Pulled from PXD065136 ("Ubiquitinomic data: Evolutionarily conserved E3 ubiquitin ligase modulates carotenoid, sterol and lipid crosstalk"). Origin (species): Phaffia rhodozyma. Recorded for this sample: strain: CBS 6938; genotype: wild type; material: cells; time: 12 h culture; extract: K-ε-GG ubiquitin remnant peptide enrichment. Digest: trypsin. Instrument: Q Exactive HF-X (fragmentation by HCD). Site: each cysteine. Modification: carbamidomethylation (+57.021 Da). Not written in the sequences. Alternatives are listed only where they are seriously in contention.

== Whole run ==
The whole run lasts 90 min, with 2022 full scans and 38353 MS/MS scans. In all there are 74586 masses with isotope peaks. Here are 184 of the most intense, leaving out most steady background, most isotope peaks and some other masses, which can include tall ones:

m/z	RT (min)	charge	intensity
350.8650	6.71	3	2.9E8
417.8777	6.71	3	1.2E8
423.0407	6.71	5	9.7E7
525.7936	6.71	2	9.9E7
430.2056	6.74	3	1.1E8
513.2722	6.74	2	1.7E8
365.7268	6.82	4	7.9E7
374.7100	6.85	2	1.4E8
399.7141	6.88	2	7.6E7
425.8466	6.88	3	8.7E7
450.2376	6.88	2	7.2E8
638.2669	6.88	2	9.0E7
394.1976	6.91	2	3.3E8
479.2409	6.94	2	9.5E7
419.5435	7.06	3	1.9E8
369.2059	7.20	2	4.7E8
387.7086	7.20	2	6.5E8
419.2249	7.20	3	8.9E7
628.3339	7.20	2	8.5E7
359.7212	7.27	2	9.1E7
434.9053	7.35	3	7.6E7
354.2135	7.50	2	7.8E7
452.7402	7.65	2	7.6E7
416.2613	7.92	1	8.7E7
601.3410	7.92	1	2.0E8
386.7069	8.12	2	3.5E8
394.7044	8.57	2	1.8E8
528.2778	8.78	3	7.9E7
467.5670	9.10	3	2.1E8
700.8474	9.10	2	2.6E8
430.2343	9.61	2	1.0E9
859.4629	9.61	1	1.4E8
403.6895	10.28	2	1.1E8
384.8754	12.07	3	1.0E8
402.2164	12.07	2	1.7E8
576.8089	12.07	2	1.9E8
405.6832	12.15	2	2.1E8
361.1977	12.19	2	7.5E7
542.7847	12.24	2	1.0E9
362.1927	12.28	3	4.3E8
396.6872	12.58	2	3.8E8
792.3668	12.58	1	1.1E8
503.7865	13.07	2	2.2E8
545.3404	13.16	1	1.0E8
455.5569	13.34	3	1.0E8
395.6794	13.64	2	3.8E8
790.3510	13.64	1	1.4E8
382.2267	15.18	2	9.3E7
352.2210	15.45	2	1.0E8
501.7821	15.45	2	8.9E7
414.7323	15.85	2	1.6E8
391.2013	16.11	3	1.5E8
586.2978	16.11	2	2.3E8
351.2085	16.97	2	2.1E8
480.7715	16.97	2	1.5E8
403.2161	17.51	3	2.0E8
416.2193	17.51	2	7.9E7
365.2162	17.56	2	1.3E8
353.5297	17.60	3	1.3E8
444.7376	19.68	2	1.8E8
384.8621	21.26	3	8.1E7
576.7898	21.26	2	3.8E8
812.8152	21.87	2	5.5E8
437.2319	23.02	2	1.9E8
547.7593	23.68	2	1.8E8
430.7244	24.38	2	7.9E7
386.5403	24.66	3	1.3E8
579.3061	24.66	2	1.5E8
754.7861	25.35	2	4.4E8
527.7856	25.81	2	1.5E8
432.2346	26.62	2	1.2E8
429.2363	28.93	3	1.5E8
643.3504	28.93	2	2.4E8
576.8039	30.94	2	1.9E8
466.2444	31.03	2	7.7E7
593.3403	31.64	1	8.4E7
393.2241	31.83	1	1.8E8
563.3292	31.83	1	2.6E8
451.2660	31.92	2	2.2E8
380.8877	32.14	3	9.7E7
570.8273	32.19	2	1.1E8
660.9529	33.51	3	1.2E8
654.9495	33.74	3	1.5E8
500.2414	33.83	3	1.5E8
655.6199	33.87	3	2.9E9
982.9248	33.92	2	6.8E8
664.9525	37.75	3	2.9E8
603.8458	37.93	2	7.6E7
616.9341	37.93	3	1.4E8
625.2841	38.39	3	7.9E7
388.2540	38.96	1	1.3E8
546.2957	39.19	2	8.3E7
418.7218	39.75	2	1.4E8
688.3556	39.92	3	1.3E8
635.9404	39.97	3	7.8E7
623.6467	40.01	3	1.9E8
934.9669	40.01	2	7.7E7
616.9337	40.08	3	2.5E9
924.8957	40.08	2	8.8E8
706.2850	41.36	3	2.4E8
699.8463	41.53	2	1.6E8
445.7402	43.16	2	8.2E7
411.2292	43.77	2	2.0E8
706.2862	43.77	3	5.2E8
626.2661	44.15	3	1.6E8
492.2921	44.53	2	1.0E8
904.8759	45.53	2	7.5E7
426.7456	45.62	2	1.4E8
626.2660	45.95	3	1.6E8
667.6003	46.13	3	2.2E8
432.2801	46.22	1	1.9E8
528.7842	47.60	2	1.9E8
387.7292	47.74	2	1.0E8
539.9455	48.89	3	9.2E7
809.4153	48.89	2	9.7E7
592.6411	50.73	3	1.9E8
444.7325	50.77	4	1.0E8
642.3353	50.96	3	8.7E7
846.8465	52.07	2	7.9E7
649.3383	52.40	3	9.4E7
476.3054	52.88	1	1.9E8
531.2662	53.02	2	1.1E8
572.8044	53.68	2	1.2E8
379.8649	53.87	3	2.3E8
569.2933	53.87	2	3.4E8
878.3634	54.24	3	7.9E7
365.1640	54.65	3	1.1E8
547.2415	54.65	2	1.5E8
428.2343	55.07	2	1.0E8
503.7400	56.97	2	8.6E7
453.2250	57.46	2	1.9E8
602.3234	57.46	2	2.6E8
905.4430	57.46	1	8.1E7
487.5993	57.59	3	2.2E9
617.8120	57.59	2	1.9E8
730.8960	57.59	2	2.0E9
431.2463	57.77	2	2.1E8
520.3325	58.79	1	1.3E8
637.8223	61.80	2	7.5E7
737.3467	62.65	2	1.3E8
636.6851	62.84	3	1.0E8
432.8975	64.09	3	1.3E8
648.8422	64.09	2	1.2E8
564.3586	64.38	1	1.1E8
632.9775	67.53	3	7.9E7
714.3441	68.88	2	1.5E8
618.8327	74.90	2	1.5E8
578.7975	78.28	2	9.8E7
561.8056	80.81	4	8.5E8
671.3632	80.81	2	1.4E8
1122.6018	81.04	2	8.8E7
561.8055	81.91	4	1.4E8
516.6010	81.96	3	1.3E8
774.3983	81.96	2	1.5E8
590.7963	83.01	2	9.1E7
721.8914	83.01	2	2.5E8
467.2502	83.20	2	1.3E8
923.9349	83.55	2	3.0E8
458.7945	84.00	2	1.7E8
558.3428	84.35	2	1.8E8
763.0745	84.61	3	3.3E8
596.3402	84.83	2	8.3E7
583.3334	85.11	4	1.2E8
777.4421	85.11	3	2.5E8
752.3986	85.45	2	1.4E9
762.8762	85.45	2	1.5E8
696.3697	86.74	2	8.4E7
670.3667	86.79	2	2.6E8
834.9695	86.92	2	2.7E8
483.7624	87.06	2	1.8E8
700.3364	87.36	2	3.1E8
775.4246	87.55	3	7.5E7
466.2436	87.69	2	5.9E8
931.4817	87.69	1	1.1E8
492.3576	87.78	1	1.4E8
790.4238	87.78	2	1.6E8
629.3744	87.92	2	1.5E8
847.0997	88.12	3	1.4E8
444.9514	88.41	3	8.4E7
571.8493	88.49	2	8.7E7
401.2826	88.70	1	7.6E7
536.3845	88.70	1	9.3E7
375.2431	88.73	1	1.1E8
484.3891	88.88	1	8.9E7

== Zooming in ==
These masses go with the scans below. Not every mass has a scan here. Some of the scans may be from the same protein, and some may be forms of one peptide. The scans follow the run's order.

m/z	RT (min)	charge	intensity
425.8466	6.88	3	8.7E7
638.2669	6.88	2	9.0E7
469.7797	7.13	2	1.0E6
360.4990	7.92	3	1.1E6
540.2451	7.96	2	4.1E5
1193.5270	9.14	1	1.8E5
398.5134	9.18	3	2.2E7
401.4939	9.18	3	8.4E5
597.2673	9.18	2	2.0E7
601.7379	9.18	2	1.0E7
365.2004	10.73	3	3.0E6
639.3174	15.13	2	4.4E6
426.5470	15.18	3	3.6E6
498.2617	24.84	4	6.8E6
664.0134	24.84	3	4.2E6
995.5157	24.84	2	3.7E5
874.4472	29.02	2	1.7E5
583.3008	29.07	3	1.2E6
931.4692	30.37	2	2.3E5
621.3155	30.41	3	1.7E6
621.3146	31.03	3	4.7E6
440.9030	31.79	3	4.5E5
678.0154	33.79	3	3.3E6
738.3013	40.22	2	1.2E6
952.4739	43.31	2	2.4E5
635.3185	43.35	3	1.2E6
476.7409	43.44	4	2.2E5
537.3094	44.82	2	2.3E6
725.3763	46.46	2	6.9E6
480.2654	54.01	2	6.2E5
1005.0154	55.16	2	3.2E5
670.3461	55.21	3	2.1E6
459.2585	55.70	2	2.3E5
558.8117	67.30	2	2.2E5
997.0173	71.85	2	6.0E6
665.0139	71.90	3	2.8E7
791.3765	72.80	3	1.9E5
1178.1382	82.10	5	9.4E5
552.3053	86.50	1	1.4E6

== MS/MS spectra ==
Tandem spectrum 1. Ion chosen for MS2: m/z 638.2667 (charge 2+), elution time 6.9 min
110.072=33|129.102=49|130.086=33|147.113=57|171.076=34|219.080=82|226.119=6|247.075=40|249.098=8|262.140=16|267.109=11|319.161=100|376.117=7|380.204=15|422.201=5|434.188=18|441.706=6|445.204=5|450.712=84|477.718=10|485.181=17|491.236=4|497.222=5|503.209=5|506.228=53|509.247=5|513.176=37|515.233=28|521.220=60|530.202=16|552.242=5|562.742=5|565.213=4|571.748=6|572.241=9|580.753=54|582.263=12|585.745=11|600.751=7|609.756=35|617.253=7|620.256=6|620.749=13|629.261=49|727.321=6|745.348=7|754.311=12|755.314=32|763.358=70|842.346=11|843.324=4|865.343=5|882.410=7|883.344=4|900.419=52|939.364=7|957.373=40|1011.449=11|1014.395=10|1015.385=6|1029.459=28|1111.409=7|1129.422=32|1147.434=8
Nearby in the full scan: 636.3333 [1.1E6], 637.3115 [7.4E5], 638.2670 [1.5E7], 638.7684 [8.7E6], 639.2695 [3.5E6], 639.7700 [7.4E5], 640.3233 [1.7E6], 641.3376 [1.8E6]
Assignment: DMEHK[+114.0429]SDGDK, confident
From: Plasma membrane ATPase (A0A0F7SPR8, Phaffia rhodozyma)
Explained peaks: y_3 = 319.161, y_7++ = 450.712, a_2 = 219.080, y_6 = 763.358, y_5 = 521.220, y_1 = 147.113, y_9++ = 580.753, y_8-H2O++ = 506.228, y_7 = 900.419, precursor-H2O++ = 629.261, y_1-H2O = 129.102, b_7 = 957.373, b_2 = 247.075, b_4 = 513.176, y_1-NH3 = 130.086, imm. H = 110.072, b_5 = 755.314, b_9 = 1129.422, y_8 = 1029.459, y_8++ = 515.233, y_4 = 434.188, a_4 = 485.181, y_2 = 262.140, HK[+114.0429] internal = 380.204, HK[+114.0429]SD internal = 582.263, y_8-H2O = 1011.449, b_6 = 842.346, EH internal = 267.109, b_8 = 1014.395, y_9-NH3++ = 572.241, EH-H2O internal = 249.098, y_7-H2O = 882.410, b_7-H2O = 939.364, y_6-H2O = 745.348, b_3 = 376.117, b_9-H2O = 1111.409, a_5 = 727.321, y_7-H2O++ = 441.706, y_9-H2O++ = 571.748, EHK[+114.0429] internal = 509.247, y_5-H2O = 503.209, K[+114.0429]SD internal = 445.204, EHK[+114.0429]-H2O internal = 491.236, b_9++ = 565.213

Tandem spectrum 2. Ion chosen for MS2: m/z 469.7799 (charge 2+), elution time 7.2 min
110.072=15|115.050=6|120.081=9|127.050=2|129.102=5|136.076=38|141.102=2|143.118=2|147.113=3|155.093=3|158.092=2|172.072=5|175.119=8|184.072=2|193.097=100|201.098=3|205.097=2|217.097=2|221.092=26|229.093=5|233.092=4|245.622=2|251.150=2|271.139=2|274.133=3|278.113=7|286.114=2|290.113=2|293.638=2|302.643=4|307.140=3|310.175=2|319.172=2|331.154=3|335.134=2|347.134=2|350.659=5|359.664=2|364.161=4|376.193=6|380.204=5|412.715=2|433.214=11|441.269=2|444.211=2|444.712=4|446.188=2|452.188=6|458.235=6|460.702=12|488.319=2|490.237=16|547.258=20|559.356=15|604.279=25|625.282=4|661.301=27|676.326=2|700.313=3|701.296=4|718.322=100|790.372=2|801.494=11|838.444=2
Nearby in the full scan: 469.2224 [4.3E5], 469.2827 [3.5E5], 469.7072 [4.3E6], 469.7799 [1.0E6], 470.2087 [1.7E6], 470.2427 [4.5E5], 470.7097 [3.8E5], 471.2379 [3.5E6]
Assignment: HK[+114.0429]AIVTR, probable
From: Plasma membrane ATPase (A0A0F7SPR8, Phaffia rhodozyma)
Explained peaks: imm. H = 110.072, y_5 = 559.356, y_6 = 801.494, y_1 = 175.119, b_2 = 380.204, y_4 = 488.319, y_1-NH3 = 158.092
Another precursor seems to contribute: GYGGGGGGGGSR, 2+, precursor 469.71. Ions: b_2 = 221.092, b_3 = 278.113, y_3 = 319.172, b_4 = 335.134, y_4 = 376.193, y_5 = 433.214, y_6 = 490.237, y_7 = 547.258, y_8 = 604.279, y_9 = 661.301, y_10 = 718.322

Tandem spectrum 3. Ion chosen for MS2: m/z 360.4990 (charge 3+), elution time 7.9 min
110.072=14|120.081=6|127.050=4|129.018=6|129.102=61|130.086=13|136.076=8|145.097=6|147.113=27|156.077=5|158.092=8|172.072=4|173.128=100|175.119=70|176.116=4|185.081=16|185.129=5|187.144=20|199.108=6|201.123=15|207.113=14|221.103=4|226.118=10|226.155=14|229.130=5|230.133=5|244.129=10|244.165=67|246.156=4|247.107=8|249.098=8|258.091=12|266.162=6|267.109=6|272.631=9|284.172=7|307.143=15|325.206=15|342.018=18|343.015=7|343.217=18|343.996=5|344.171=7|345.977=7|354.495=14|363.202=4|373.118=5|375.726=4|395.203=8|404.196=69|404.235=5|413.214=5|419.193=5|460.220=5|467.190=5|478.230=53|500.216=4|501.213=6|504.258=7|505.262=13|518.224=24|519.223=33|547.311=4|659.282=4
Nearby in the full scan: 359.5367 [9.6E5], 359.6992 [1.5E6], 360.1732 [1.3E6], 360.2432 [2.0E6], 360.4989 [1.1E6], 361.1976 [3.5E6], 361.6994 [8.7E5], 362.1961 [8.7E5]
Assignment: EYKDMEHK, confident
From: Plasma membrane ATPase (A0A0F7SPR8, Phaffia rhodozyma)
Explained peaks: y_1-H2O = 129.102, y_1 = 147.113, b_4-H2O = 518.224, precursor-H2O+++ = 354.495, y_3++ = 207.113, imm. H = 110.072, y_1-NH3 = 130.086, y_4++ = 272.631, y_3-H2O = 395.203, imm. Y = 136.076, y_2 = 284.172, y_2-H2O = 266.162, y_3 = 413.214, b_7++ = 467.190, y_5 = 659.282

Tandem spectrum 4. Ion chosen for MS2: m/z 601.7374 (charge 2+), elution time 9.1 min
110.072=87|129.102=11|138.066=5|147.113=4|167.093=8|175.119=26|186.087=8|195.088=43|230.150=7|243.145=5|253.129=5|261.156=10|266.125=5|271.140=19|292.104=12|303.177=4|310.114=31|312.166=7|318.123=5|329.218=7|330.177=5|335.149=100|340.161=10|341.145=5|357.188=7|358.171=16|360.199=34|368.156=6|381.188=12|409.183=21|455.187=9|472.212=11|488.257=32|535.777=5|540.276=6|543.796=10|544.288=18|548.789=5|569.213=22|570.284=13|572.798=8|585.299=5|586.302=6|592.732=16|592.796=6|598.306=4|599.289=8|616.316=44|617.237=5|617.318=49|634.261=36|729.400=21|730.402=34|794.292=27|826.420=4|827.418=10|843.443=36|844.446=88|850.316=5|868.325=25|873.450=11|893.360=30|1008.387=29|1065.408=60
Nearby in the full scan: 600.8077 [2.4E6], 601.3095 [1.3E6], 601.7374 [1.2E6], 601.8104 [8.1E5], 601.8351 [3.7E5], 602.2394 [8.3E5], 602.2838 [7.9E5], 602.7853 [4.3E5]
Assignment: HGDVCPSDCR, confident
From: Plasma membrane ATPase (A0A0F7SPR8, Phaffia rhodozyma)
Explained peaks: y_2 = 335.149, imm. H = 110.072, y_9 = 1065.408, b_2 = 195.088, y_5 = 634.261, b_3 = 310.114, y_7 = 893.360, y_8 = 1008.387, y_6 = 794.292, y_1 = 175.119, b_8 = 868.325, b_5 = 569.213, b_4 = 409.183, precursor-H2O++ = 592.732, a_4 = 381.188, b_3-H2O = 292.104, a_2 = 167.093, b_8-H2O = 850.316, y_5-NH3 = 617.237, y_2-NH3 = 318.123

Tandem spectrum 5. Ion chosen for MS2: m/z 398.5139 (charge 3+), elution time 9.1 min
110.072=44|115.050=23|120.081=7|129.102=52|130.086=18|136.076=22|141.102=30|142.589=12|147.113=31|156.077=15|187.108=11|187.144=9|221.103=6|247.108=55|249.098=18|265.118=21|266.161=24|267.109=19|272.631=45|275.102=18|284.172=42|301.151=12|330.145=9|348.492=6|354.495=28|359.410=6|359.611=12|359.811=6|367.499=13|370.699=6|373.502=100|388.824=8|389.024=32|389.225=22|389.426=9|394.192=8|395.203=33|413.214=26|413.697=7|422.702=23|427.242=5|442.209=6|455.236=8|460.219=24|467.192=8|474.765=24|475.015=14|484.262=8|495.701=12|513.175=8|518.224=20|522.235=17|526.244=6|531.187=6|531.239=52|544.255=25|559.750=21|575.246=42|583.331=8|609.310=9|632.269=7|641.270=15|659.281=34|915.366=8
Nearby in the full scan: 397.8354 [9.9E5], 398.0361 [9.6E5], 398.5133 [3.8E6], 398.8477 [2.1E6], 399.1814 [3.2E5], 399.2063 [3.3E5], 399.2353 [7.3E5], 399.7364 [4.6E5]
Relative to scan 3, this peptide measures about 114.04 Da heavier. Recurring here: that scan's y_1, y_2, y_3, y_4++ and y_5.
Assignment: EYK[+114.0429]DMEHK, confident
From: Plasma membrane ATPase (A0A0F7SPR8, Phaffia rhodozyma)
Explained peaks: y_1-H2O = 129.102, y_4++ = 272.631, imm. H = 110.072, y_2 = 284.172, y_5 = 659.281, y_3-H2O = 395.203, y_1 = 147.113, y_3 = 413.214, y_4 = 544.255, y_2-H2O = 266.161, imm. Y = 136.076, a_2 = 265.118, b_3-NH3 = 518.224, y_1-NH3 = 130.086, b_2-H2O = 275.102, y_5-H2O = 641.270, y_2++ = 142.589, y_5++ = 330.145, DMEH internal = 513.175, b_4-H2O = 632.269, y_6-H2O++ = 442.209, y_4-H2O = 526.244

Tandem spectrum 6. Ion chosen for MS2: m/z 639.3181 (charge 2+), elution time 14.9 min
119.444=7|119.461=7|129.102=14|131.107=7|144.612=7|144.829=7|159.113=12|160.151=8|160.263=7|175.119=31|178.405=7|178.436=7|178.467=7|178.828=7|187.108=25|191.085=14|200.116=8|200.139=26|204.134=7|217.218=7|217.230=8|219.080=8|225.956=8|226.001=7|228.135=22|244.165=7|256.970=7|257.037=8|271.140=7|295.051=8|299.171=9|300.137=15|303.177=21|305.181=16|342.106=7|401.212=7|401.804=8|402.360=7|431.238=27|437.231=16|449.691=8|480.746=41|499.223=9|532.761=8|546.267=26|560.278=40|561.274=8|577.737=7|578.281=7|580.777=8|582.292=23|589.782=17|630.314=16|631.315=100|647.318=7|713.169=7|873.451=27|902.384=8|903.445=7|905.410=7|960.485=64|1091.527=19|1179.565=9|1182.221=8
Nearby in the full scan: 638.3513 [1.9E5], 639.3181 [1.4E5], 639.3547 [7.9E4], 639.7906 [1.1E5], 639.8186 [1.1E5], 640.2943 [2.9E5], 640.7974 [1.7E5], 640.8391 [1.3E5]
Assignment: VSMSK[+114.0429]AEQQR, confident
From: a variant or close relative of Plasma membrane ATPase (A0A0F7SPR8, Phaffia rhodozyma)
Explained peaks: y_5 = 631.315, y_7 = 960.485, y_7++ = 480.746, y_4 = 560.278, y_1 = 175.119, y_6 = 873.451, y_3 = 431.238, y_8++ = 546.267, b_2 = 187.108, y_2 = 303.177, y_8 = 1091.527, y_9++ = 589.782, y_6++ = 437.231, precursor-H2O++ = 630.314, b_3-H2O = 300.137, SM-CO internal = 191.085, a_2 = 159.113, y_9-H2O++ = 580.777, SM internal = 219.080, SK[+114.0429]A internal = 401.212, b_5 = 647.318

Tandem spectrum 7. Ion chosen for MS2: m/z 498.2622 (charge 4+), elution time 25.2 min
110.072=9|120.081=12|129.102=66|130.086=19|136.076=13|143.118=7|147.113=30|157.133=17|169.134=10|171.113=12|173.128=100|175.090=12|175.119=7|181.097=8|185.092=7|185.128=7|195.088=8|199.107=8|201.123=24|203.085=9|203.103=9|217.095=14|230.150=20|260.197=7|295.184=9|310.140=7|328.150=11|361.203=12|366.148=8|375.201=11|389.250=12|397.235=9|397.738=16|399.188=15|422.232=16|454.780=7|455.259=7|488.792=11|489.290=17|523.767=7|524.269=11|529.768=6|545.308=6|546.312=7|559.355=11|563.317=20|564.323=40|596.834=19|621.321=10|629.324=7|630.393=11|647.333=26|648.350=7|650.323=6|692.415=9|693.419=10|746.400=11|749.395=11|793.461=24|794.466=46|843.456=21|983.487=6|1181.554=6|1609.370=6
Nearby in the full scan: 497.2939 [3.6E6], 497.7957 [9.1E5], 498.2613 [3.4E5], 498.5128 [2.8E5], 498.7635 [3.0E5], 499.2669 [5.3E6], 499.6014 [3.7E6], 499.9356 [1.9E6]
Assignment: KHTPDAVPTEAPVEEK[+114.0429]K, probable
From: Plasma membrane ATPase (A0A0F7SPR8, Phaffia rhodozyma)
Explained peaks: y_1-H2O = 129.102, y_1 = 147.113, y_4 = 647.333, y_6 = 843.456, y_1-NH3 = 130.086, y_6++ = 422.232, PTEA internal = 399.188, y_2 = 389.250, b_7 = 749.395, b_7++ = 375.201, PTE internal = 328.150, y_5 = 746.400, y_10++ = 621.321, imm. H = 110.072, PTE-H2O internal = 310.140, y_4-H2O = 629.324, b_10-H2O++ = 529.768, b_6 = 650.323

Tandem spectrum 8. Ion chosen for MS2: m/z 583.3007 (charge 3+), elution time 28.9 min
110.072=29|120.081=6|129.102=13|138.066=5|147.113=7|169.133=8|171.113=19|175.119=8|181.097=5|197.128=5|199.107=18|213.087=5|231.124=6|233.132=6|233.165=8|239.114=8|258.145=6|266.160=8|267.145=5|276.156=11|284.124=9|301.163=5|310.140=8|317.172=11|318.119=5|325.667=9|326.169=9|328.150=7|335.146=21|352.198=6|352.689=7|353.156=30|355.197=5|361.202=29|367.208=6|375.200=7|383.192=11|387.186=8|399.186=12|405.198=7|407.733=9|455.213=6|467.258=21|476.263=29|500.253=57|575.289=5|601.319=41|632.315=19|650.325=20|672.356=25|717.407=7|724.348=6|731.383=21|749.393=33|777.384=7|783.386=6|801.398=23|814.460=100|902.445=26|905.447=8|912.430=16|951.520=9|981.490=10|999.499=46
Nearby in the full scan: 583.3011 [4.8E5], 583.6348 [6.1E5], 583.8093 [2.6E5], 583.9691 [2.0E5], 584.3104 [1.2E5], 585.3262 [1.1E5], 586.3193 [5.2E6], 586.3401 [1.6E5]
Relative to scan 7, the neutral mass is about 242.14 Da lighter. The peaks in common include that scan's b_6, b_7, b_7++ and y_1. Shifted by that mass, divided by the ion's charge: scan 7's y_4 to 405.198 (y_3 here), y_6 to 601.319 (y_5 here), y_6++ to 301.163 (y_5++ here), y_10++ to 500.253 (y_9++ here).
Assignment: KHTPDAVPTEAPVEEK, confident
From: Plasma membrane ATPase (A0A0F7SPR8, Phaffia rhodozyma)
Explained peaks: y_9++ = 500.253, y_9 = 999.499, y_5 = 601.319, b_7 = 749.393, imm. H = 110.072, y_8 = 902.445, y_6 = 672.356, y_7 = 801.398, b_7-H2O = 731.383, b_6 = 650.325, AV internal = 171.113, b_6-H2O = 632.315, TP internal = 199.107, y_1-H2O = 129.102, PTEA internal = 399.186, y_2 = 276.156, PDAV internal = 383.192, y_9-H2O = 981.490, PVE internal = 326.169, b_6++ = 325.667, PDA internal = 284.124, VP-CO internal = 169.133, HT internal = 239.114, PTE-H2O internal = 310.140, b_2 = 266.160, y_3-H2O = 387.186, y_1 = 147.113, PTE internal = 328.150, b_7++ = 375.200, y_3 = 405.198, b_3 = 367.208, y_2-H2O = 258.145, y_7-H2O = 783.386, PVEE internal = 455.213, y_5++ = 301.163, TP-H2O internal = 181.097, PD internal = 213.087, VP internal = 197.128

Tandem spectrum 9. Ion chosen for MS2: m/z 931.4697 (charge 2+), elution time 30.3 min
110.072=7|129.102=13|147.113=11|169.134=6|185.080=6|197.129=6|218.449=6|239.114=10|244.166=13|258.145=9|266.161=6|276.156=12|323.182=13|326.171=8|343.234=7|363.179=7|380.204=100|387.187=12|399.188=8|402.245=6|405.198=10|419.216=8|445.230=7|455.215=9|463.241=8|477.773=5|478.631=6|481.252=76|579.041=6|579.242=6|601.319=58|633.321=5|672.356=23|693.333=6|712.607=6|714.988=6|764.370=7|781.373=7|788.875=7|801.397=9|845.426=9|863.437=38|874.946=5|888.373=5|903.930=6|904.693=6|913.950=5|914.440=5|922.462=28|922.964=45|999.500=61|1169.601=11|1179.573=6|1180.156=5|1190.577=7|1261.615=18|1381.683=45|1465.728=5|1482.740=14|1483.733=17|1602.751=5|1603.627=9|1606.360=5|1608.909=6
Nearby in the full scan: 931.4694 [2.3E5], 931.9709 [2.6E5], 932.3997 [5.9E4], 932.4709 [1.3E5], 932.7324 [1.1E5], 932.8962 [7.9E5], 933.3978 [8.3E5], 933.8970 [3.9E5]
Relative to scan 8, this peptide measures about 114.04 Da heavier. Recurring here: that scan's y_1, y_2, y_3, y_5, y_6, y_7 and y_9. Moved by the same mass: that scan's b_2 to 380.204, b_3 to 481.252, b_6 to 764.370, b_7 to 863.437.
Assignment: K[+114.0429]HTPDAVPTEAPVEEK, confident
From: Plasma membrane ATPase (A0A0F7SPR8, Phaffia rhodozyma)
Explained peaks: b_2 = 380.204, b_3 = 481.252, y_9 = 999.500, y_5 = 601.319, y_13 = 1381.683, precursor-H2O++ 13C = 922.964, b_7 = 863.437, precursor-H2O++ = 922.462, y_6 = 672.356, b_11 = 1261.615, y_14 13C = 1483.733, y_14 = 1482.740, y_1-H2O = 129.102, y_2 = 276.156, y_3-H2O = 387.187, y_11 = 1169.601, y_1 = 147.113, y_3 = 405.198, HT internal = 239.114, y_2-H2O = 258.145, PVEE internal = 455.215, b_7-H2O = 845.426, y_7 = 801.397, b_3-H2O = 463.241, PTEA internal = 399.188, PVE internal = 326.171, b_2-NH3 = 363.179, b_6 = 764.370, b_10 = 1190.577, imm. H = 110.072, b_5 = 693.333, VP internal = 197.129, VP-CO internal = 169.134, y_15-NH3 = 1602.751

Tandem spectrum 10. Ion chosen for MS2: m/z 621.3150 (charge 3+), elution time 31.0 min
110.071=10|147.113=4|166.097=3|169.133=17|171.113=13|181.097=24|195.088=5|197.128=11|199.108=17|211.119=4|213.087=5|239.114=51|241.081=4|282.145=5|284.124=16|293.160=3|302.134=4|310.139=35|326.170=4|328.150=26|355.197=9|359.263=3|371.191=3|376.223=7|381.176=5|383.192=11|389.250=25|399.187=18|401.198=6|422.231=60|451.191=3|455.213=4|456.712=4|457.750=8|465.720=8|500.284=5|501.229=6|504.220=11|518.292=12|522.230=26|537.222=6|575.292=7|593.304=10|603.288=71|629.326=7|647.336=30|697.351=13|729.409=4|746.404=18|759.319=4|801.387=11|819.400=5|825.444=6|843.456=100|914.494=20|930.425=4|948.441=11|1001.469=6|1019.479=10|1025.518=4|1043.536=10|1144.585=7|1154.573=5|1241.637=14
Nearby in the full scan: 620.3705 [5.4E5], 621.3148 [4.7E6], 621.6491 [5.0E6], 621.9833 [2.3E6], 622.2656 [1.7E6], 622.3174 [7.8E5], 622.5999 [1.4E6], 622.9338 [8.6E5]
Relative to scan 7, this peptide measures about 128.10 Da lighter. Recurring here: that scan's y_1, y_2, y_4, y_5, y_6 and y_6++. Moved by the same mass: that scan's b_6 to 522.230 (b_5 here).
Assignment: HTPDAVPTEAPVEEK[+114.0429]K, confident
From: Plasma membrane ATPase (A0A0F7SPR8, Phaffia rhodozyma)
Explained peaks: y_6 = 843.456, b_6-H2O = 603.288, y_6++ = 422.231, b_2 = 239.114, PTE-H2O internal = 310.139, y_4 = 647.336, b_5 = 522.230, PTE internal = 328.150, y_2 = 389.250, TP-H2O internal = 181.097, y_7 = 914.494, y_5 = 746.404, PTEA internal = 399.187, TP internal = 199.108, VP-CO internal = 169.133, PDA internal = 284.124, y_10 = 1241.637, PVEEK[+114.0429] internal = 697.351, AV internal = 171.113, y_3 = 518.292, PDAV internal = 383.192, b_8-H2O = 801.387, b_5-H2O = 504.220, b_9 = 948.441, VP internal = 197.128, b_10 = 1019.479, y_8 = 1043.536, imm. H = 110.071, b_9-H2O++ = 465.720, y_7++ = 457.750, y_4-H2O = 629.326, y_9 = 1144.585, EEK[+114.0429] internal = 501.229, y_6-H2O = 825.444, b_10-H2O = 1001.469, b_8-H2O++ = 401.198, b_8 = 819.400, y_3-H2O = 500.284, PD internal = 213.087, PVEE internal = 455.213, a_2 = 211.119, y_1 = 147.113, PVE internal = 326.170, TEA internal = 302.134, b_9-H2O = 930.425, y_8-H2O = 1025.518, b_4 = 451.191

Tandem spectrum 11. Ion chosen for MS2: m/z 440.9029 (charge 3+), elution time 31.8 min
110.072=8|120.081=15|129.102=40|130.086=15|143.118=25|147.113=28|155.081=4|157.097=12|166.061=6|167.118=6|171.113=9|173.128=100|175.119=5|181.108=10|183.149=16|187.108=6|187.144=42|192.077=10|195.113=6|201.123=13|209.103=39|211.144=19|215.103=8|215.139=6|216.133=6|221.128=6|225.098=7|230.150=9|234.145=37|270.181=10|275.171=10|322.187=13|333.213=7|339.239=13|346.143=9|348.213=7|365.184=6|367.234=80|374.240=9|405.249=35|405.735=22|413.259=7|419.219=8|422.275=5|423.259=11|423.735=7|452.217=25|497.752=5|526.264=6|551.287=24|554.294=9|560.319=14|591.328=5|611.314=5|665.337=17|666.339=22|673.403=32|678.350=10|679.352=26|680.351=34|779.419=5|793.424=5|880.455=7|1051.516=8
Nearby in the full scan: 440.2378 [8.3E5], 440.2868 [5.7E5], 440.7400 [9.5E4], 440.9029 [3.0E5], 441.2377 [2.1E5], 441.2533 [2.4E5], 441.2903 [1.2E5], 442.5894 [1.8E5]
Assignment: VGLGNSK[+114.0429]VSMSK, confident
From: a variant or close relative of Plasma membrane ATPase (A0A0F7SPR8, Phaffia rhodozyma)
Explained peaks: a_2 = 129.102, y_2 = 234.145, y_1 = 147.113, y_4 = 452.217, y_5 = 551.287, y_1-NH3 = 130.086, b_2 = 157.097, b_3 = 270.181, y_9 = 1051.516, y_7 = 880.455, y_2-H2O = 216.133, y_3 = 365.184, y_9++ = 526.264, y_11++ = 611.314, y_8++ = 497.752, y_6 = 793.424

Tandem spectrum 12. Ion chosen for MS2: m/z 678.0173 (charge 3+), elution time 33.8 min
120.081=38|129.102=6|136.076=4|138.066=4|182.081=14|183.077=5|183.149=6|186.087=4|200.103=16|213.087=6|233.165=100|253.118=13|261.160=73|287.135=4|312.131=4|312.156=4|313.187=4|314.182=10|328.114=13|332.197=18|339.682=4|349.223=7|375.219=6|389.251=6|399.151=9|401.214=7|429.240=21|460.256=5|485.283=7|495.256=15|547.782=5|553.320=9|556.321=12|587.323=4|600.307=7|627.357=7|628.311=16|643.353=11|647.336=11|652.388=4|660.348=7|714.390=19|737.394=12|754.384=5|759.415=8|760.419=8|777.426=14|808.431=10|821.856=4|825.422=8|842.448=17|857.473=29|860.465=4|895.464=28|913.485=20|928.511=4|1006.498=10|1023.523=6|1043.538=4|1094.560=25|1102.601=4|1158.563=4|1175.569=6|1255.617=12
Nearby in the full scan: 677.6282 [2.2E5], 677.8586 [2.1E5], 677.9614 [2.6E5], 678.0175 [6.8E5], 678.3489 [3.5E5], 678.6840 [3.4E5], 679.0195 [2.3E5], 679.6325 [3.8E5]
Assignment: KHTPDVVPDDAPIEEK[+114.0429]K, probable or KHTPDVVPDDAPIEEKK[+114.0429], unlikely
From: a variant or close relative of Plasma membrane ATPase (A0A0F7SPR8, Phaffia rhodozyma)
Explained peaks, assuming the first: y_6 = 857.473, y_6++ = 429.240, y_10++ = 628.311, b_9++ = 495.256, b_7 = 777.426, PDD internal = 328.114, y_10 = 1255.617, y_4 = 647.336, PDDA internal = 399.151, y_5 = 760.419, b_7-H2O = 759.415, b_6-H2O = 660.348, b_11 = 1175.569, y_2 = 389.251, y_1-H2O = 129.102, y_7 = 928.511, b_6++ = 339.682, y_9 = 1158.563, y_8 = 1043.538, PDV internal = 312.156

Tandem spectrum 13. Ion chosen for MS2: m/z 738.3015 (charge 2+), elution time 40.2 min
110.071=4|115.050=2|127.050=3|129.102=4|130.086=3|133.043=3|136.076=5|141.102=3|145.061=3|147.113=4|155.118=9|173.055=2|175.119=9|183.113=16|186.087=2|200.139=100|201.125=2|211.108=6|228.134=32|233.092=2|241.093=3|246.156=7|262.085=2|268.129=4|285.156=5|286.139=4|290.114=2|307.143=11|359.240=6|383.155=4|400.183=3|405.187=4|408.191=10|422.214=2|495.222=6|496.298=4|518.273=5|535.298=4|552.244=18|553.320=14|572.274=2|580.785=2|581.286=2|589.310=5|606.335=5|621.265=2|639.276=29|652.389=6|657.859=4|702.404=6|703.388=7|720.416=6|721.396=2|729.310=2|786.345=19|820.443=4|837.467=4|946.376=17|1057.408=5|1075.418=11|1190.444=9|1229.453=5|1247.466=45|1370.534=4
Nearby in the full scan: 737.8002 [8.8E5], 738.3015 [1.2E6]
Assignment: NLGDECFSGSTCK isolated at M+1, confident
From: Plasma membrane ATPase (A0A0F7SPR8, Phaffia rhodozyma)
Explained peaks: a_2 = 200.139, y_11 = 1247.466, b_2 = 228.134, y_6 = 639.276, y_7 = 786.345, y_5 = 552.244, y_8 = 946.376, y_2 = 307.143, y_9 = 1075.418, y_3 = 408.191, y_10 = 1190.444, y_4 = 495.222, b_2-NH3 = 211.108, y_11-H2O = 1229.453, b_3 = 285.156, y_9-H2O = 1057.408, y_1 = 147.113, y_1-H2O = 129.102, b_3-NH3 = 268.129, LGD internal = 286.139, b_4-NH3 = 383.155, SG internal = 145.061, b_4 = 400.183, imm. C(cam) = 133.043, SG-H2O internal = 127.050, y_1-NH3 = 130.086, y_6-H2O = 621.265, y_2-NH3 = 290.114, TC internal = 262.085, GD internal = 173.055

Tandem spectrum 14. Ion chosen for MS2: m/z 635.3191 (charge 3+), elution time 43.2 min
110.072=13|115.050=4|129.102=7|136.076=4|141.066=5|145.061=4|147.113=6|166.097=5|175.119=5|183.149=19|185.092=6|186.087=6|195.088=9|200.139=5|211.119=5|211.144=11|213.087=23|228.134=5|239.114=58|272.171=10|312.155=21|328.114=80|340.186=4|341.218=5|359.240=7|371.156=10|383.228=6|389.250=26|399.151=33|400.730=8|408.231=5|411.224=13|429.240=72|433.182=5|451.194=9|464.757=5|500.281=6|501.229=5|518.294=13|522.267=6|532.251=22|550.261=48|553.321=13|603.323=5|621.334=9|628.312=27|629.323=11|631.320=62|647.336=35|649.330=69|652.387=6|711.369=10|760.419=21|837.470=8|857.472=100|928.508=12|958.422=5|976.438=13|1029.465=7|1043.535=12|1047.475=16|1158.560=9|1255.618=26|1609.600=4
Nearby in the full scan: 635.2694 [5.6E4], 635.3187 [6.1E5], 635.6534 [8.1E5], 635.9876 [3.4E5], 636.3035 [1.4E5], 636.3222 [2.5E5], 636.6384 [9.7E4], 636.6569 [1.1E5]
Compared with scan 12, the neutral mass is about 128.09 Da lighter. Shared peaks include that scan's y_5, y_6, y_6++, y_7, y_8, y_9, y_10 and y_10++. Moved by the same mass: that scan's b_7 to 649.330 (b_6 here), b_11 to 1047.475 (b_10 here).
Assignment: HTPDVVPDDAPIEEK[+114.0429]K, confident
From: a variant or close relative of Plasma membrane ATPase (A0A0F7SPR8, Phaffia rhodozyma)
Explained peaks: y_6 = 857.472, PDD internal = 328.114, y_6++ = 429.240, b_6 = 649.330, b_6-H2O = 631.320, b_2 = 239.114, b_5 = 550.261, y_4 = 647.336, PDDA internal = 399.151, y_10++ = 628.312, y_10 = 1255.618, y_2 = 389.250, PD internal = 213.087, b_5-H2O = 532.251, PDV internal = 312.155, y_5 = 760.419, PI-CO internal = 183.149, b_10 = 1047.475, y_3 = 518.294, b_9 = 976.438, imm. H = 110.072, PDVV internal = 411.224, y_7 = 928.508, y_8 = 1043.535, y_4-H2O = 629.323, PI internal = 211.144, PIEEK[+114.0429] internal = 711.369, y_9 = 1158.560, b_4 = 451.194, a_6 = 621.334, y_1-H2O = 129.102, b_10-H2O = 1029.465, PD-CO internal = 185.092, y_3-H2O = 500.281, y_8++ = 522.267, y_1 = 147.113, a_2 = 211.119, y_7++ = 464.757, b_9-H2O = 958.422, EEK[+114.0429] internal = 501.229, b_4-H2O = 433.182, PIE internal = 340.186

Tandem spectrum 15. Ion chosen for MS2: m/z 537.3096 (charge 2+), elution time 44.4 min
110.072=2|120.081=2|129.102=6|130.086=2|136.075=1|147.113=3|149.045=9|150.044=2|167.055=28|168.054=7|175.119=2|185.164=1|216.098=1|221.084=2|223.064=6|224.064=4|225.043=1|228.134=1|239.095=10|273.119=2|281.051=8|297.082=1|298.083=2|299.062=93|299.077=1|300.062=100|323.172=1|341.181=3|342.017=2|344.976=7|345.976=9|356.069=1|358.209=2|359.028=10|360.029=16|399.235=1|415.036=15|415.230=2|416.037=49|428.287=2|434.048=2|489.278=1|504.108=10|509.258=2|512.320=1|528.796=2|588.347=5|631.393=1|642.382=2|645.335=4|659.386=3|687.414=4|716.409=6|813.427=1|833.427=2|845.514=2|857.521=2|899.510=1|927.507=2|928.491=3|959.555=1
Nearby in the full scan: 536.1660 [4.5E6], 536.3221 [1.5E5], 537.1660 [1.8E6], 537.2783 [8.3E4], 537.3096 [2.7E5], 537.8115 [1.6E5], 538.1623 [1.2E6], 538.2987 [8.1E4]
Assignment: RIEIFGPNK, probable
From: Plasma membrane ATPase (A0A0F7SPR8, Phaffia rhodozyma)
Explained peaks: b_6 = 716.409, y_1-H2O = 129.102, y_1 = 147.113, b_5 = 659.386, y_3-NH3 = 341.181, b_8 = 927.507, y_1-NH3 = 130.086, y_3 = 358.209, precursor-NH3++ = 528.796, y_4 = 415.230, imm. F = 120.081, b_4 = 512.320, b_3 = 399.235, a_5 = 631.393, a_8 = 899.510

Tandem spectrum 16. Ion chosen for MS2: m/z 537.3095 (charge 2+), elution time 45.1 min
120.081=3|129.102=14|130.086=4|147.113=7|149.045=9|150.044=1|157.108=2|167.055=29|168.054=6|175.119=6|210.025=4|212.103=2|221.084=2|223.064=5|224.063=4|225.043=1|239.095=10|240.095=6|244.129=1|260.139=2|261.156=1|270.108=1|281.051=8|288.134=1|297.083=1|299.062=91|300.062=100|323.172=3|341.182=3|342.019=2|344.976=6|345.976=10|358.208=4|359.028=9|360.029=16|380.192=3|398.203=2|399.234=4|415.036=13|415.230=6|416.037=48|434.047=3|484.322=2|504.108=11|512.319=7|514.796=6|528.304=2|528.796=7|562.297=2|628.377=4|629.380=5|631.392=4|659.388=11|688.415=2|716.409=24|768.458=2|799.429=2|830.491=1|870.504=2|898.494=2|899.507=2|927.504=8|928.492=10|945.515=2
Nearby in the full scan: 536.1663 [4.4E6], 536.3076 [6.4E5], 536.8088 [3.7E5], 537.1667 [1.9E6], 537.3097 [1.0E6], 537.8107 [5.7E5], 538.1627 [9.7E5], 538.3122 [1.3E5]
The same precursor as scan 15. The peaks in common include scan 15's b_3, b_4, b_5, b_6, b_8, y_1, y_3 and y_4.
Assignment: RIEIFGPNK, confident
From: Plasma membrane ATPase (A0A0F7SPR8, Phaffia rhodozyma)
Explained peaks: b_6 = 716.409, y_1-H2O = 129.102, b_5 = 659.388, b_8 = 927.504, b_4 = 512.319, y_1 = 147.113, precursor-NH3++ = 528.796, y_4 = 415.230, a_5 = 631.392, y_1-NH3 = 130.086, b_3 = 399.234, y_3 = 358.208, y_3-NH3 = 341.182, imm. F = 120.081, a_8 = 899.507, y_5 = 562.297, a_6 = 688.415, y_4-NH3 = 398.203, precursor-H2O++ = 528.304, a_4 = 484.322, y_2 = 261.156, y_2-NH3 = 244.129

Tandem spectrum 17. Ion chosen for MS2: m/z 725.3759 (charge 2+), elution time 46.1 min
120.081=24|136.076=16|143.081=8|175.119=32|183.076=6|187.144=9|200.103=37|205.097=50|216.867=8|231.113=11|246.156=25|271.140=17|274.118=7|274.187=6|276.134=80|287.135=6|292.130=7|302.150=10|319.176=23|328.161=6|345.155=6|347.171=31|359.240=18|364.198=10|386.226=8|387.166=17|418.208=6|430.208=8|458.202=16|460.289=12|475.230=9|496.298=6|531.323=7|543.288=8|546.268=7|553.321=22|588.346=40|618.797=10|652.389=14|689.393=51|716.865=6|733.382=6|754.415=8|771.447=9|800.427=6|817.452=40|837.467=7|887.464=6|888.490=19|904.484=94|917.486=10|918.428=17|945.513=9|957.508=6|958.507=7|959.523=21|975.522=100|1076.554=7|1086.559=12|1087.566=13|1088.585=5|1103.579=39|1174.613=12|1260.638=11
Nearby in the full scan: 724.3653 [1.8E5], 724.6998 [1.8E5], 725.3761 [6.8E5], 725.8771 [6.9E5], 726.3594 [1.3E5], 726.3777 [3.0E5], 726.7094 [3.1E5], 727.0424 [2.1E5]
Assignment: FGAAQASQTGATLAR, confident
From: a variant or close relative of Plasma membrane ATPase (A0A0F7SPR8, Phaffia rhodozyma)
Explained peaks: y_10 = 975.522, y_9 = 904.484, b_3 = 276.134, y_7 = 689.393, b_2 = 205.097, y_6 = 588.346, y_8 = 817.452, y_11 = 1103.579, AQ internal = 200.103, y_1 = 175.119, b_4 = 347.171, y_2 = 246.156, imm. F = 120.081, a_4 = 319.176, y_3 = 359.240, AAQ internal = 271.140, b_5-NH3 = 458.202, y_11-NH3 13C = 1087.566, y_12 = 1174.613, y_11-NH3 = 1086.559, y_4 = 460.289, b_5 = 475.230, AA internal = 143.081, y_11-H2O++ = 543.288, y_10-H2O 13C = 958.507, y_5 = 531.323, b_6 = 546.268, GAAQ internal = 328.161, y_10-H2O = 957.508, y_9-NH3 = 887.464, y_8-NH3 = 800.427, precursor-NH3++ = 716.865, QAS internal = 287.135

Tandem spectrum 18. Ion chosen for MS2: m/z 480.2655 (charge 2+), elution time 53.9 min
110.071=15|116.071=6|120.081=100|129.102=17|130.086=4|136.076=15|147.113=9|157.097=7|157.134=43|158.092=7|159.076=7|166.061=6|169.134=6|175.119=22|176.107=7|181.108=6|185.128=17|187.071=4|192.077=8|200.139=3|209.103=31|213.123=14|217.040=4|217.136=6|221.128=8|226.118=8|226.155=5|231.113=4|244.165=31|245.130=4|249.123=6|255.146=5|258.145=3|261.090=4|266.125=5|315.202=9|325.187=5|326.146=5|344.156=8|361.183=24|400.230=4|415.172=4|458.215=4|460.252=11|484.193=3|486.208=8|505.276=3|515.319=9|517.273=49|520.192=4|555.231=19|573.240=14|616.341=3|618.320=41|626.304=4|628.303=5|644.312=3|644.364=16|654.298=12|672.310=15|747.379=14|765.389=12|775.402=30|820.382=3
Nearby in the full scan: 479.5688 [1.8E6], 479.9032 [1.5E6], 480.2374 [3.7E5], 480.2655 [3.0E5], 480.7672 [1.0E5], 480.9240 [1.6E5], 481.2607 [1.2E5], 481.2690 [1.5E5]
Assignment: ALMESLAPK, confident
From: Plasma membrane ATPase (A0A0F7SPR8, Phaffia rhodozyma)
Explained peaks: a_2 = 157.134, y_2 = 244.165, y_7 = 775.402, b_2 = 185.128, y_1-H2O = 129.102, y_6 = 644.364, y_1 = 147.113, y_5 = 515.319, y_3 = 315.202, y_2-H2O = 226.155, y_1-NH3 = 130.086
Another precursor seems to contribute: AHGGYSVFTGVGER, 3+, precursor 479.57. Ions: y_1 = 175.119, b_2 = 209.103, b_3 = 266.125, y_3 = 361.183, y_4 = 460.252, b_5 = 486.208, y_5 = 517.273, b_6 = 573.240, y_6 = 618.320, b_7 = 672.310, y_7 = 765.389

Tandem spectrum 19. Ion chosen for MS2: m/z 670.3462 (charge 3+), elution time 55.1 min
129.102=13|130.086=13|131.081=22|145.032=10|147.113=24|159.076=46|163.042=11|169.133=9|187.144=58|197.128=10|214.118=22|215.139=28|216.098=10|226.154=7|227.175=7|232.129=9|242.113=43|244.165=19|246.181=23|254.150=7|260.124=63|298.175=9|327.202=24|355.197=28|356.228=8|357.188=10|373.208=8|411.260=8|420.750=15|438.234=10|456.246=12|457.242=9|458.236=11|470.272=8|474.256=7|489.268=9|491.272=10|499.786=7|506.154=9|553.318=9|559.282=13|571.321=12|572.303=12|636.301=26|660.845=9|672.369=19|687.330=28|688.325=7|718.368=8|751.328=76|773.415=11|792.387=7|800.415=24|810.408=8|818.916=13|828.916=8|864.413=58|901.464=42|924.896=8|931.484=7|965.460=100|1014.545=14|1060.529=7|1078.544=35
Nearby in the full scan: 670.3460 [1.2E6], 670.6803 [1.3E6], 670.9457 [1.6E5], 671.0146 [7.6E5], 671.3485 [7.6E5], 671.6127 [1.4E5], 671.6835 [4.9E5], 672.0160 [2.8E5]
Assignment: TGTLTTNK[+114.0429]LTIDM[+15.9949]NEVK, confident
From: Plasma membrane ATPase (A0A0F7SPR8, Phaffia rhodozyma)
Explained peaks: y_8 = 965.460, y_6 = 751.328, b_3 = 260.124, TL-CO internal = 187.144, y_7 = 864.413, b_2 = 159.076, b_3-H2O = 242.113, y_8-CH4SO = 901.464, y_9 = 1078.544, y_6-CH4SO = 687.330, TL internal = 215.139, b_4-H2O = 355.197, y_5 = 636.301, y_1 = 147.113, y_7-CH4SO = 800.415, y_2 = 246.181, a_2 = 131.081, y_9-CH4SO = 1014.545, y_1-NH3 = 130.086, y_13++ = 818.916, TTNK[+114.0429] internal = 559.282, y_1-H2O = 129.102, b_5-H2O = 456.246, TNK[+114.0429]L internal = 571.321, y_5-CH4SO = 572.303, TNK[+114.0429] internal = 458.236, NK[+114.0429] internal = 357.188, TL-H2O internal = 197.128, TN internal = 216.098, a_3 = 232.129, DM[+15.9949]NE internal = 506.154, y_4 = 489.268, y_10++ = 660.845, b_8-H2O++ = 457.242, K[+114.0429]L internal = 356.228, NK[+114.0429]L internal = 470.272, y_13-NH3++ = 810.408, b_4 = 373.208, b_5 = 474.256, y_9-H2O = 1060.529, b_8 = 931.484

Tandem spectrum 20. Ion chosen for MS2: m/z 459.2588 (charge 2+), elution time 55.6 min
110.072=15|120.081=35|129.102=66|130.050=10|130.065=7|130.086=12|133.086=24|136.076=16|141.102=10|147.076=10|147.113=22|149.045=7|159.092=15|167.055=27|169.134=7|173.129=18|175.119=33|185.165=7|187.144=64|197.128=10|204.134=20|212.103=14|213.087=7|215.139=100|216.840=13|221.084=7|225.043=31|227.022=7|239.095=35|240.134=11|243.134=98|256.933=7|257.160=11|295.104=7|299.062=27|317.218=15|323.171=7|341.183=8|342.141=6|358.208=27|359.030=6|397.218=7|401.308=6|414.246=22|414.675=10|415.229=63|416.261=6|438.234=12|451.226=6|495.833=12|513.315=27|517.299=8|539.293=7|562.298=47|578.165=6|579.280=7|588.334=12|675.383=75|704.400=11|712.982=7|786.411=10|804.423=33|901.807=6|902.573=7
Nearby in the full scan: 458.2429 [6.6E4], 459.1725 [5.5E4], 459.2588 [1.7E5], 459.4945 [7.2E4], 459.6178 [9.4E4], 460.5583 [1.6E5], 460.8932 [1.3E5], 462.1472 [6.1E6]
Compared with scan 16, this peptide measures about 156.10 Da lighter. Shared peaks include that scan's y_1, y_3, y_4 and y_5. Shifted by that mass: that scan's b_3 to 243.134 (b_2 here).
Assignment: IEIFGPNK, confident
From: Plasma membrane ATPase (A0A0F7SPR8, Phaffia rhodozyma)
Explained peaks: a_2 = 215.139, b_2 = 243.134, y_6 = 675.383, y_1-H2O = 129.102, y_4 = 415.229, y_5 = 562.298, imm. F = 120.081, y_7 = 804.423, y_3 = 358.208, y_1 = 147.113, PN internal = 212.103, y_1-NH3 = 130.086, y_7-H2O = 786.411, y_3-NH3 = 341.183, y_4-H2O = 397.218

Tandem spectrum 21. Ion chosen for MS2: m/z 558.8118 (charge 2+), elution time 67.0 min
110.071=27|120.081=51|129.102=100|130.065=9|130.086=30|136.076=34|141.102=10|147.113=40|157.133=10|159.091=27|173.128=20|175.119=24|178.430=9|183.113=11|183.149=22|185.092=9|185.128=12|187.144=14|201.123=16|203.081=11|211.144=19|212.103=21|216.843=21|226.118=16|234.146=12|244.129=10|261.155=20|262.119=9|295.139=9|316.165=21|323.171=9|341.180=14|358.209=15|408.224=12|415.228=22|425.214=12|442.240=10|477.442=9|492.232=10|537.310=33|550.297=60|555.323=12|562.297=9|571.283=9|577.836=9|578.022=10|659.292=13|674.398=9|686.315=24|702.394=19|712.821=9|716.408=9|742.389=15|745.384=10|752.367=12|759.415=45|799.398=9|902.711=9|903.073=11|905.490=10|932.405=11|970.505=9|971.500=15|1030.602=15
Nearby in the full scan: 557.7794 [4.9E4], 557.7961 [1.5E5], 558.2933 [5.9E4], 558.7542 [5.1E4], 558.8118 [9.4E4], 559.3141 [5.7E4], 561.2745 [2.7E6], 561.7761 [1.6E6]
Compared with scan 15, this peptide measures about 43.00 Da heavier. Recurring here: scan 15's y_1, y_3 and y_4. Shifted by that mass: that scan's b_3 to 442.240, b_4 to 555.323, b_5 to 702.394, b_6 to 759.415, b_8 to 970.505.
Assignment: [+43.0058]-RIEIFGPNK, probable
From: Plasma membrane ATPase (A0A0F7SPR8, Phaffia rhodozyma)
Explained peaks: y_1-H2O = 129.102, precursor-NH3++ = 550.297, imm. F = 120.081, b_6 = 759.415, y_1 = 147.113, b_4-H2O = 537.310, y_1-NH3 = 130.086, y_4 = 415.228, y_2 = 261.155, b_5 = 702.394, b_6-NH3 = 742.389, y_3 = 358.209, y_3-NH3 = 341.180, b_3-NH3 = 425.214, b_4 = 555.323, b_3 = 442.240, y_2-NH3 = 244.129, y_5 = 562.297, a_5 = 674.398, b_8 = 970.505

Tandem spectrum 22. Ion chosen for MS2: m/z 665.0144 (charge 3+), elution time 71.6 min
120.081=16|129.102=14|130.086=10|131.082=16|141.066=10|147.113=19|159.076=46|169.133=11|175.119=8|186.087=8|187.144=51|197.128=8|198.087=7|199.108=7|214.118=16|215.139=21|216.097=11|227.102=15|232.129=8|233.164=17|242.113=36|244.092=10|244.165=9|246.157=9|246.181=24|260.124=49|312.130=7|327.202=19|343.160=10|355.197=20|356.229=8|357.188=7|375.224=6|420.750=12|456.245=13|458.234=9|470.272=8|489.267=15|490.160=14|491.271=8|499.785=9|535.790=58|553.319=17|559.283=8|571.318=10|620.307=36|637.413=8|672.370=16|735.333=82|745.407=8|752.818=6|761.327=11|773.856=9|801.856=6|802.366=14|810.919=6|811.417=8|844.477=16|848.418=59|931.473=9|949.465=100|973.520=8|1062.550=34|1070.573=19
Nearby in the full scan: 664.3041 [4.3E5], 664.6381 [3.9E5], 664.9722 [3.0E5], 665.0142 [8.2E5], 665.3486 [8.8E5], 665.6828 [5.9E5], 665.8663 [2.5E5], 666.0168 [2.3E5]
Compared with scan 19, this peptide measures about 16.00 Da lighter. Recurring here: that scan's b_2, b_3, y_1, y_2 and y_4. Moved by the same mass: scan 19's y_5 to 620.307, y_6 to 735.333, y_7 to 848.418, y_8 to 949.465, y_9 to 1062.550.
Assignment: TGTLTTNK[+114.0429]LTIDMNEVK, confident
From: Plasma membrane ATPase (A0A0F7SPR8, Phaffia rhodozyma)
Explained peaks: y_8 = 949.465, y_6 = 735.333, y_7 = 848.418, TL-CO internal = 187.144, b_3 = 260.124, b_2 = 159.076, y_5 = 620.307, b_3-H2O = 242.113, y_9 = 1062.550, y_2 = 246.181, TL internal = 215.139, b_4-H2O = 355.197, y_1 = 147.113, a_2 = 131.082, y_4 = 489.267, y_1-H2O = 129.102, DMNE internal = 490.160, b_5-H2O = 456.245, TN internal = 216.097, b_2-H2O = 141.066, TNK[+114.0429]L internal = 571.318, y_1-NH3 = 130.086, NEV internal = 343.160, NE internal = 244.092, TNK[+114.0429] internal = 458.234, a_3 = 232.129, y_13++ 13C = 811.417, TTNK[+114.0429] internal = 559.283, NK[+114.0429]L internal = 470.272, K[+114.0429]L internal = 356.229, TL-H2O internal = 197.128, NK[+114.0429] internal = 357.188, TN-H2O internal = 198.087, y_13++ = 810.919, y_3 = 375.224
Another precursor seems to contribute: FIPEVSTEIAPK, 2+, precursor 665.87. Ions: y_2 = 244.165, y_7 = 745.407, y_8 = 844.477, y_9 = 973.520, y_10 = 1070.573

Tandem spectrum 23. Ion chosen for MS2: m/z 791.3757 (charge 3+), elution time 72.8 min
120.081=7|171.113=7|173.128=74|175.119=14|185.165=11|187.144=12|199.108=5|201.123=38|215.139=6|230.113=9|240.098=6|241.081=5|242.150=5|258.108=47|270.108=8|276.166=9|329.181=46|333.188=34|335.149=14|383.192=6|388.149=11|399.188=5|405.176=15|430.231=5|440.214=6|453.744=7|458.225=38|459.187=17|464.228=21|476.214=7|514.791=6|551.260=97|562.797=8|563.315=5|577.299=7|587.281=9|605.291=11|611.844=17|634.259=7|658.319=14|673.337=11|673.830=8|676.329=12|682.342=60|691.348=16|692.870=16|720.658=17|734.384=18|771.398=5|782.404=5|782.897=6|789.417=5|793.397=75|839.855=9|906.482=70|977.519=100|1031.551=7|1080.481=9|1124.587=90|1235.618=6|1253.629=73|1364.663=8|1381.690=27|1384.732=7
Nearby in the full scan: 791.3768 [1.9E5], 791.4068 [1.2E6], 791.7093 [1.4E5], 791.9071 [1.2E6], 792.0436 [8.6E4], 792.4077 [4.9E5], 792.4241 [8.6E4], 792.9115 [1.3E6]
Assignment: LVPGDLVSFK[+114.0429]HGDVCPSDCR, possible
From: Plasma membrane ATPase (A0A0F7SPR8, Phaffia rhodozyma), if the peptide is right
Explained peaks: y_18+++ = 720.658, y_1 = 175.119, y_2 = 335.149, a_2 = 185.165, y_18++ = 1080.481, y_13++ = 839.855, y_5 = 634.259, imm. F = 120.081

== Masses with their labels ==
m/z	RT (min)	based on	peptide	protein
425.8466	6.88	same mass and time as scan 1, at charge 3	DMEHK[+114.0429]SDGDK	Plasma membrane ATPase (A0A0F7SPR8)
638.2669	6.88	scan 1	DMEHK[+114.0429]SDGDK	Plasma membrane ATPase (A0A0F7SPR8)
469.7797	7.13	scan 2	HK[+114.0429]AIVTR	Plasma membrane ATPase (A0A0F7SPR8)
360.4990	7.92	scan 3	EYKDMEHK	Plasma membrane ATPase (A0A0F7SPR8)
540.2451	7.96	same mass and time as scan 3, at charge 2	EYKDMEHK	Plasma membrane ATPase (A0A0F7SPR8)
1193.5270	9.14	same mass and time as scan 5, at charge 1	EYK[+114.0429]DMEHK	Plasma membrane ATPase (A0A0F7SPR8)
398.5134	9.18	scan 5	EYK[+114.0429]DMEHK	Plasma membrane ATPase (A0A0F7SPR8)
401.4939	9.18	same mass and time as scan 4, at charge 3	HGDVCPSDCR	Plasma membrane ATPase (A0A0F7SPR8)
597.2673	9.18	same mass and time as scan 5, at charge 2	EYK[+114.0429]DMEHK	Plasma membrane ATPase (A0A0F7SPR8)
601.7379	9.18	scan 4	HGDVCPSDCR	Plasma membrane ATPase (A0A0F7SPR8)
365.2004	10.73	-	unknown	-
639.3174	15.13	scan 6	VSMSK[+114.0429]AEQQR	a variant or close relative of Plasma membrane ATPase (A0A0F7SPR8)
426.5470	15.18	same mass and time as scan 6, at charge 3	VSMSK[+114.0429]AEQQR	a variant or close relative of Plasma membrane ATPase (A0A0F7SPR8)
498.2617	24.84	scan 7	KHTPDAVPTEAPVEEK[+114.0429]K	Plasma membrane ATPase (A0A0F7SPR8)
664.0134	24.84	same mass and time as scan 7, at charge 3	KHTPDAVPTEAPVEEK[+114.0429]K	Plasma membrane ATPase (A0A0F7SPR8)
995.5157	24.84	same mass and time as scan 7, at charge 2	KHTPDAVPTEAPVEEK[+114.0429]K	Plasma membrane ATPase (A0A0F7SPR8)
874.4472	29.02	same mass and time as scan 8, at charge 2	KHTPDAVPTEAPVEEK	Plasma membrane ATPase (A0A0F7SPR8)
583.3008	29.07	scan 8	KHTPDAVPTEAPVEEK	Plasma membrane ATPase (A0A0F7SPR8)
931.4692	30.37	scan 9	K[+114.0429]HTPDAVPTEAPVEEK	Plasma membrane ATPase (A0A0F7SPR8)
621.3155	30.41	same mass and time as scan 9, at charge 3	K[+114.0429]HTPDAVPTEAPVEEK	Plasma membrane ATPase (A0A0F7SPR8)
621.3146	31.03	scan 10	HTPDAVPTEAPVEEK[+114.0429]K	Plasma membrane ATPase (A0A0F7SPR8)
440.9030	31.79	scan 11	VGLGNSK[+114.0429]VSMSK	a variant or close relative of Plasma membrane ATPase (A0A0F7SPR8)
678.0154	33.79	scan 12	KHTPDVVPDDAPIEEK[+114.0429]K (site uncertain)	a variant or close relative of Plasma membrane ATPase (A0A0F7SPR8)
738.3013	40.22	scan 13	NLGDECFSGSTCK isolated at M+1	Plasma membrane ATPase (A0A0F7SPR8)
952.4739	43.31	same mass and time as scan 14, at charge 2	HTPDVVPDDAPIEEK[+114.0429]K	a variant or close relative of Plasma membrane ATPase (A0A0F7SPR8)
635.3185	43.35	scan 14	HTPDVVPDDAPIEEK[+114.0429]K	a variant or close relative of Plasma membrane ATPase (A0A0F7SPR8)
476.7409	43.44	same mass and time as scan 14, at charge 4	HTPDVVPDDAPIEEK[+114.0429]K	a variant or close relative of Plasma membrane ATPase (A0A0F7SPR8)
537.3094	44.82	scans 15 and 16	RIEIFGPNK	Plasma membrane ATPase (A0A0F7SPR8)
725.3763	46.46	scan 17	FGAAQASQTGATLAR	a variant or close relative of Plasma membrane ATPase (A0A0F7SPR8)
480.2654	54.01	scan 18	ALMESLAPK	Plasma membrane ATPase (A0A0F7SPR8)
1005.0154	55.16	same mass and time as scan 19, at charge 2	TGTLTTNK[+114.0429]LTIDM[+15.9949]NEVK	Plasma membrane ATPase (A0A0F7SPR8)
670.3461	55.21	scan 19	TGTLTTNK[+114.0429]LTIDM[+15.9949]NEVK	Plasma membrane ATPase (A0A0F7SPR8)
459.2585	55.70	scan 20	IEIFGPNK	Plasma membrane ATPase (A0A0F7SPR8)
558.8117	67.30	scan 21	[+43.0058]-RIEIFGPNK	Plasma membrane ATPase (A0A0F7SPR8)
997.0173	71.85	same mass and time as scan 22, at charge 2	TGTLTTNK[+114.0429]LTIDMNEVK	Plasma membrane ATPase (A0A0F7SPR8)
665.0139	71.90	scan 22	TGTLTTNK[+114.0429]LTIDMNEVK	Plasma membrane ATPase (A0A0F7SPR8)
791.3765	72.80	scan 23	LVPGDLVSFK[+114.0429]HGDVCPSDCR (only a guess)	Plasma membrane ATPase (A0A0F7SPR8), if the peptide is right
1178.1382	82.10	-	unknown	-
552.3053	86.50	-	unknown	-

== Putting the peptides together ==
- Scans 1, 2, 3, 4, 5, 6, 7, 8, 9, 10, 11, 12, 13, 14, 15, 16, 17, 18, 19, 20, 21 and 22: 17 peptides of Plasma membrane ATPase (A0A0F7SPR8, Phaffia rhodozyma) or of its close relatives. Scan 23 may belong here too.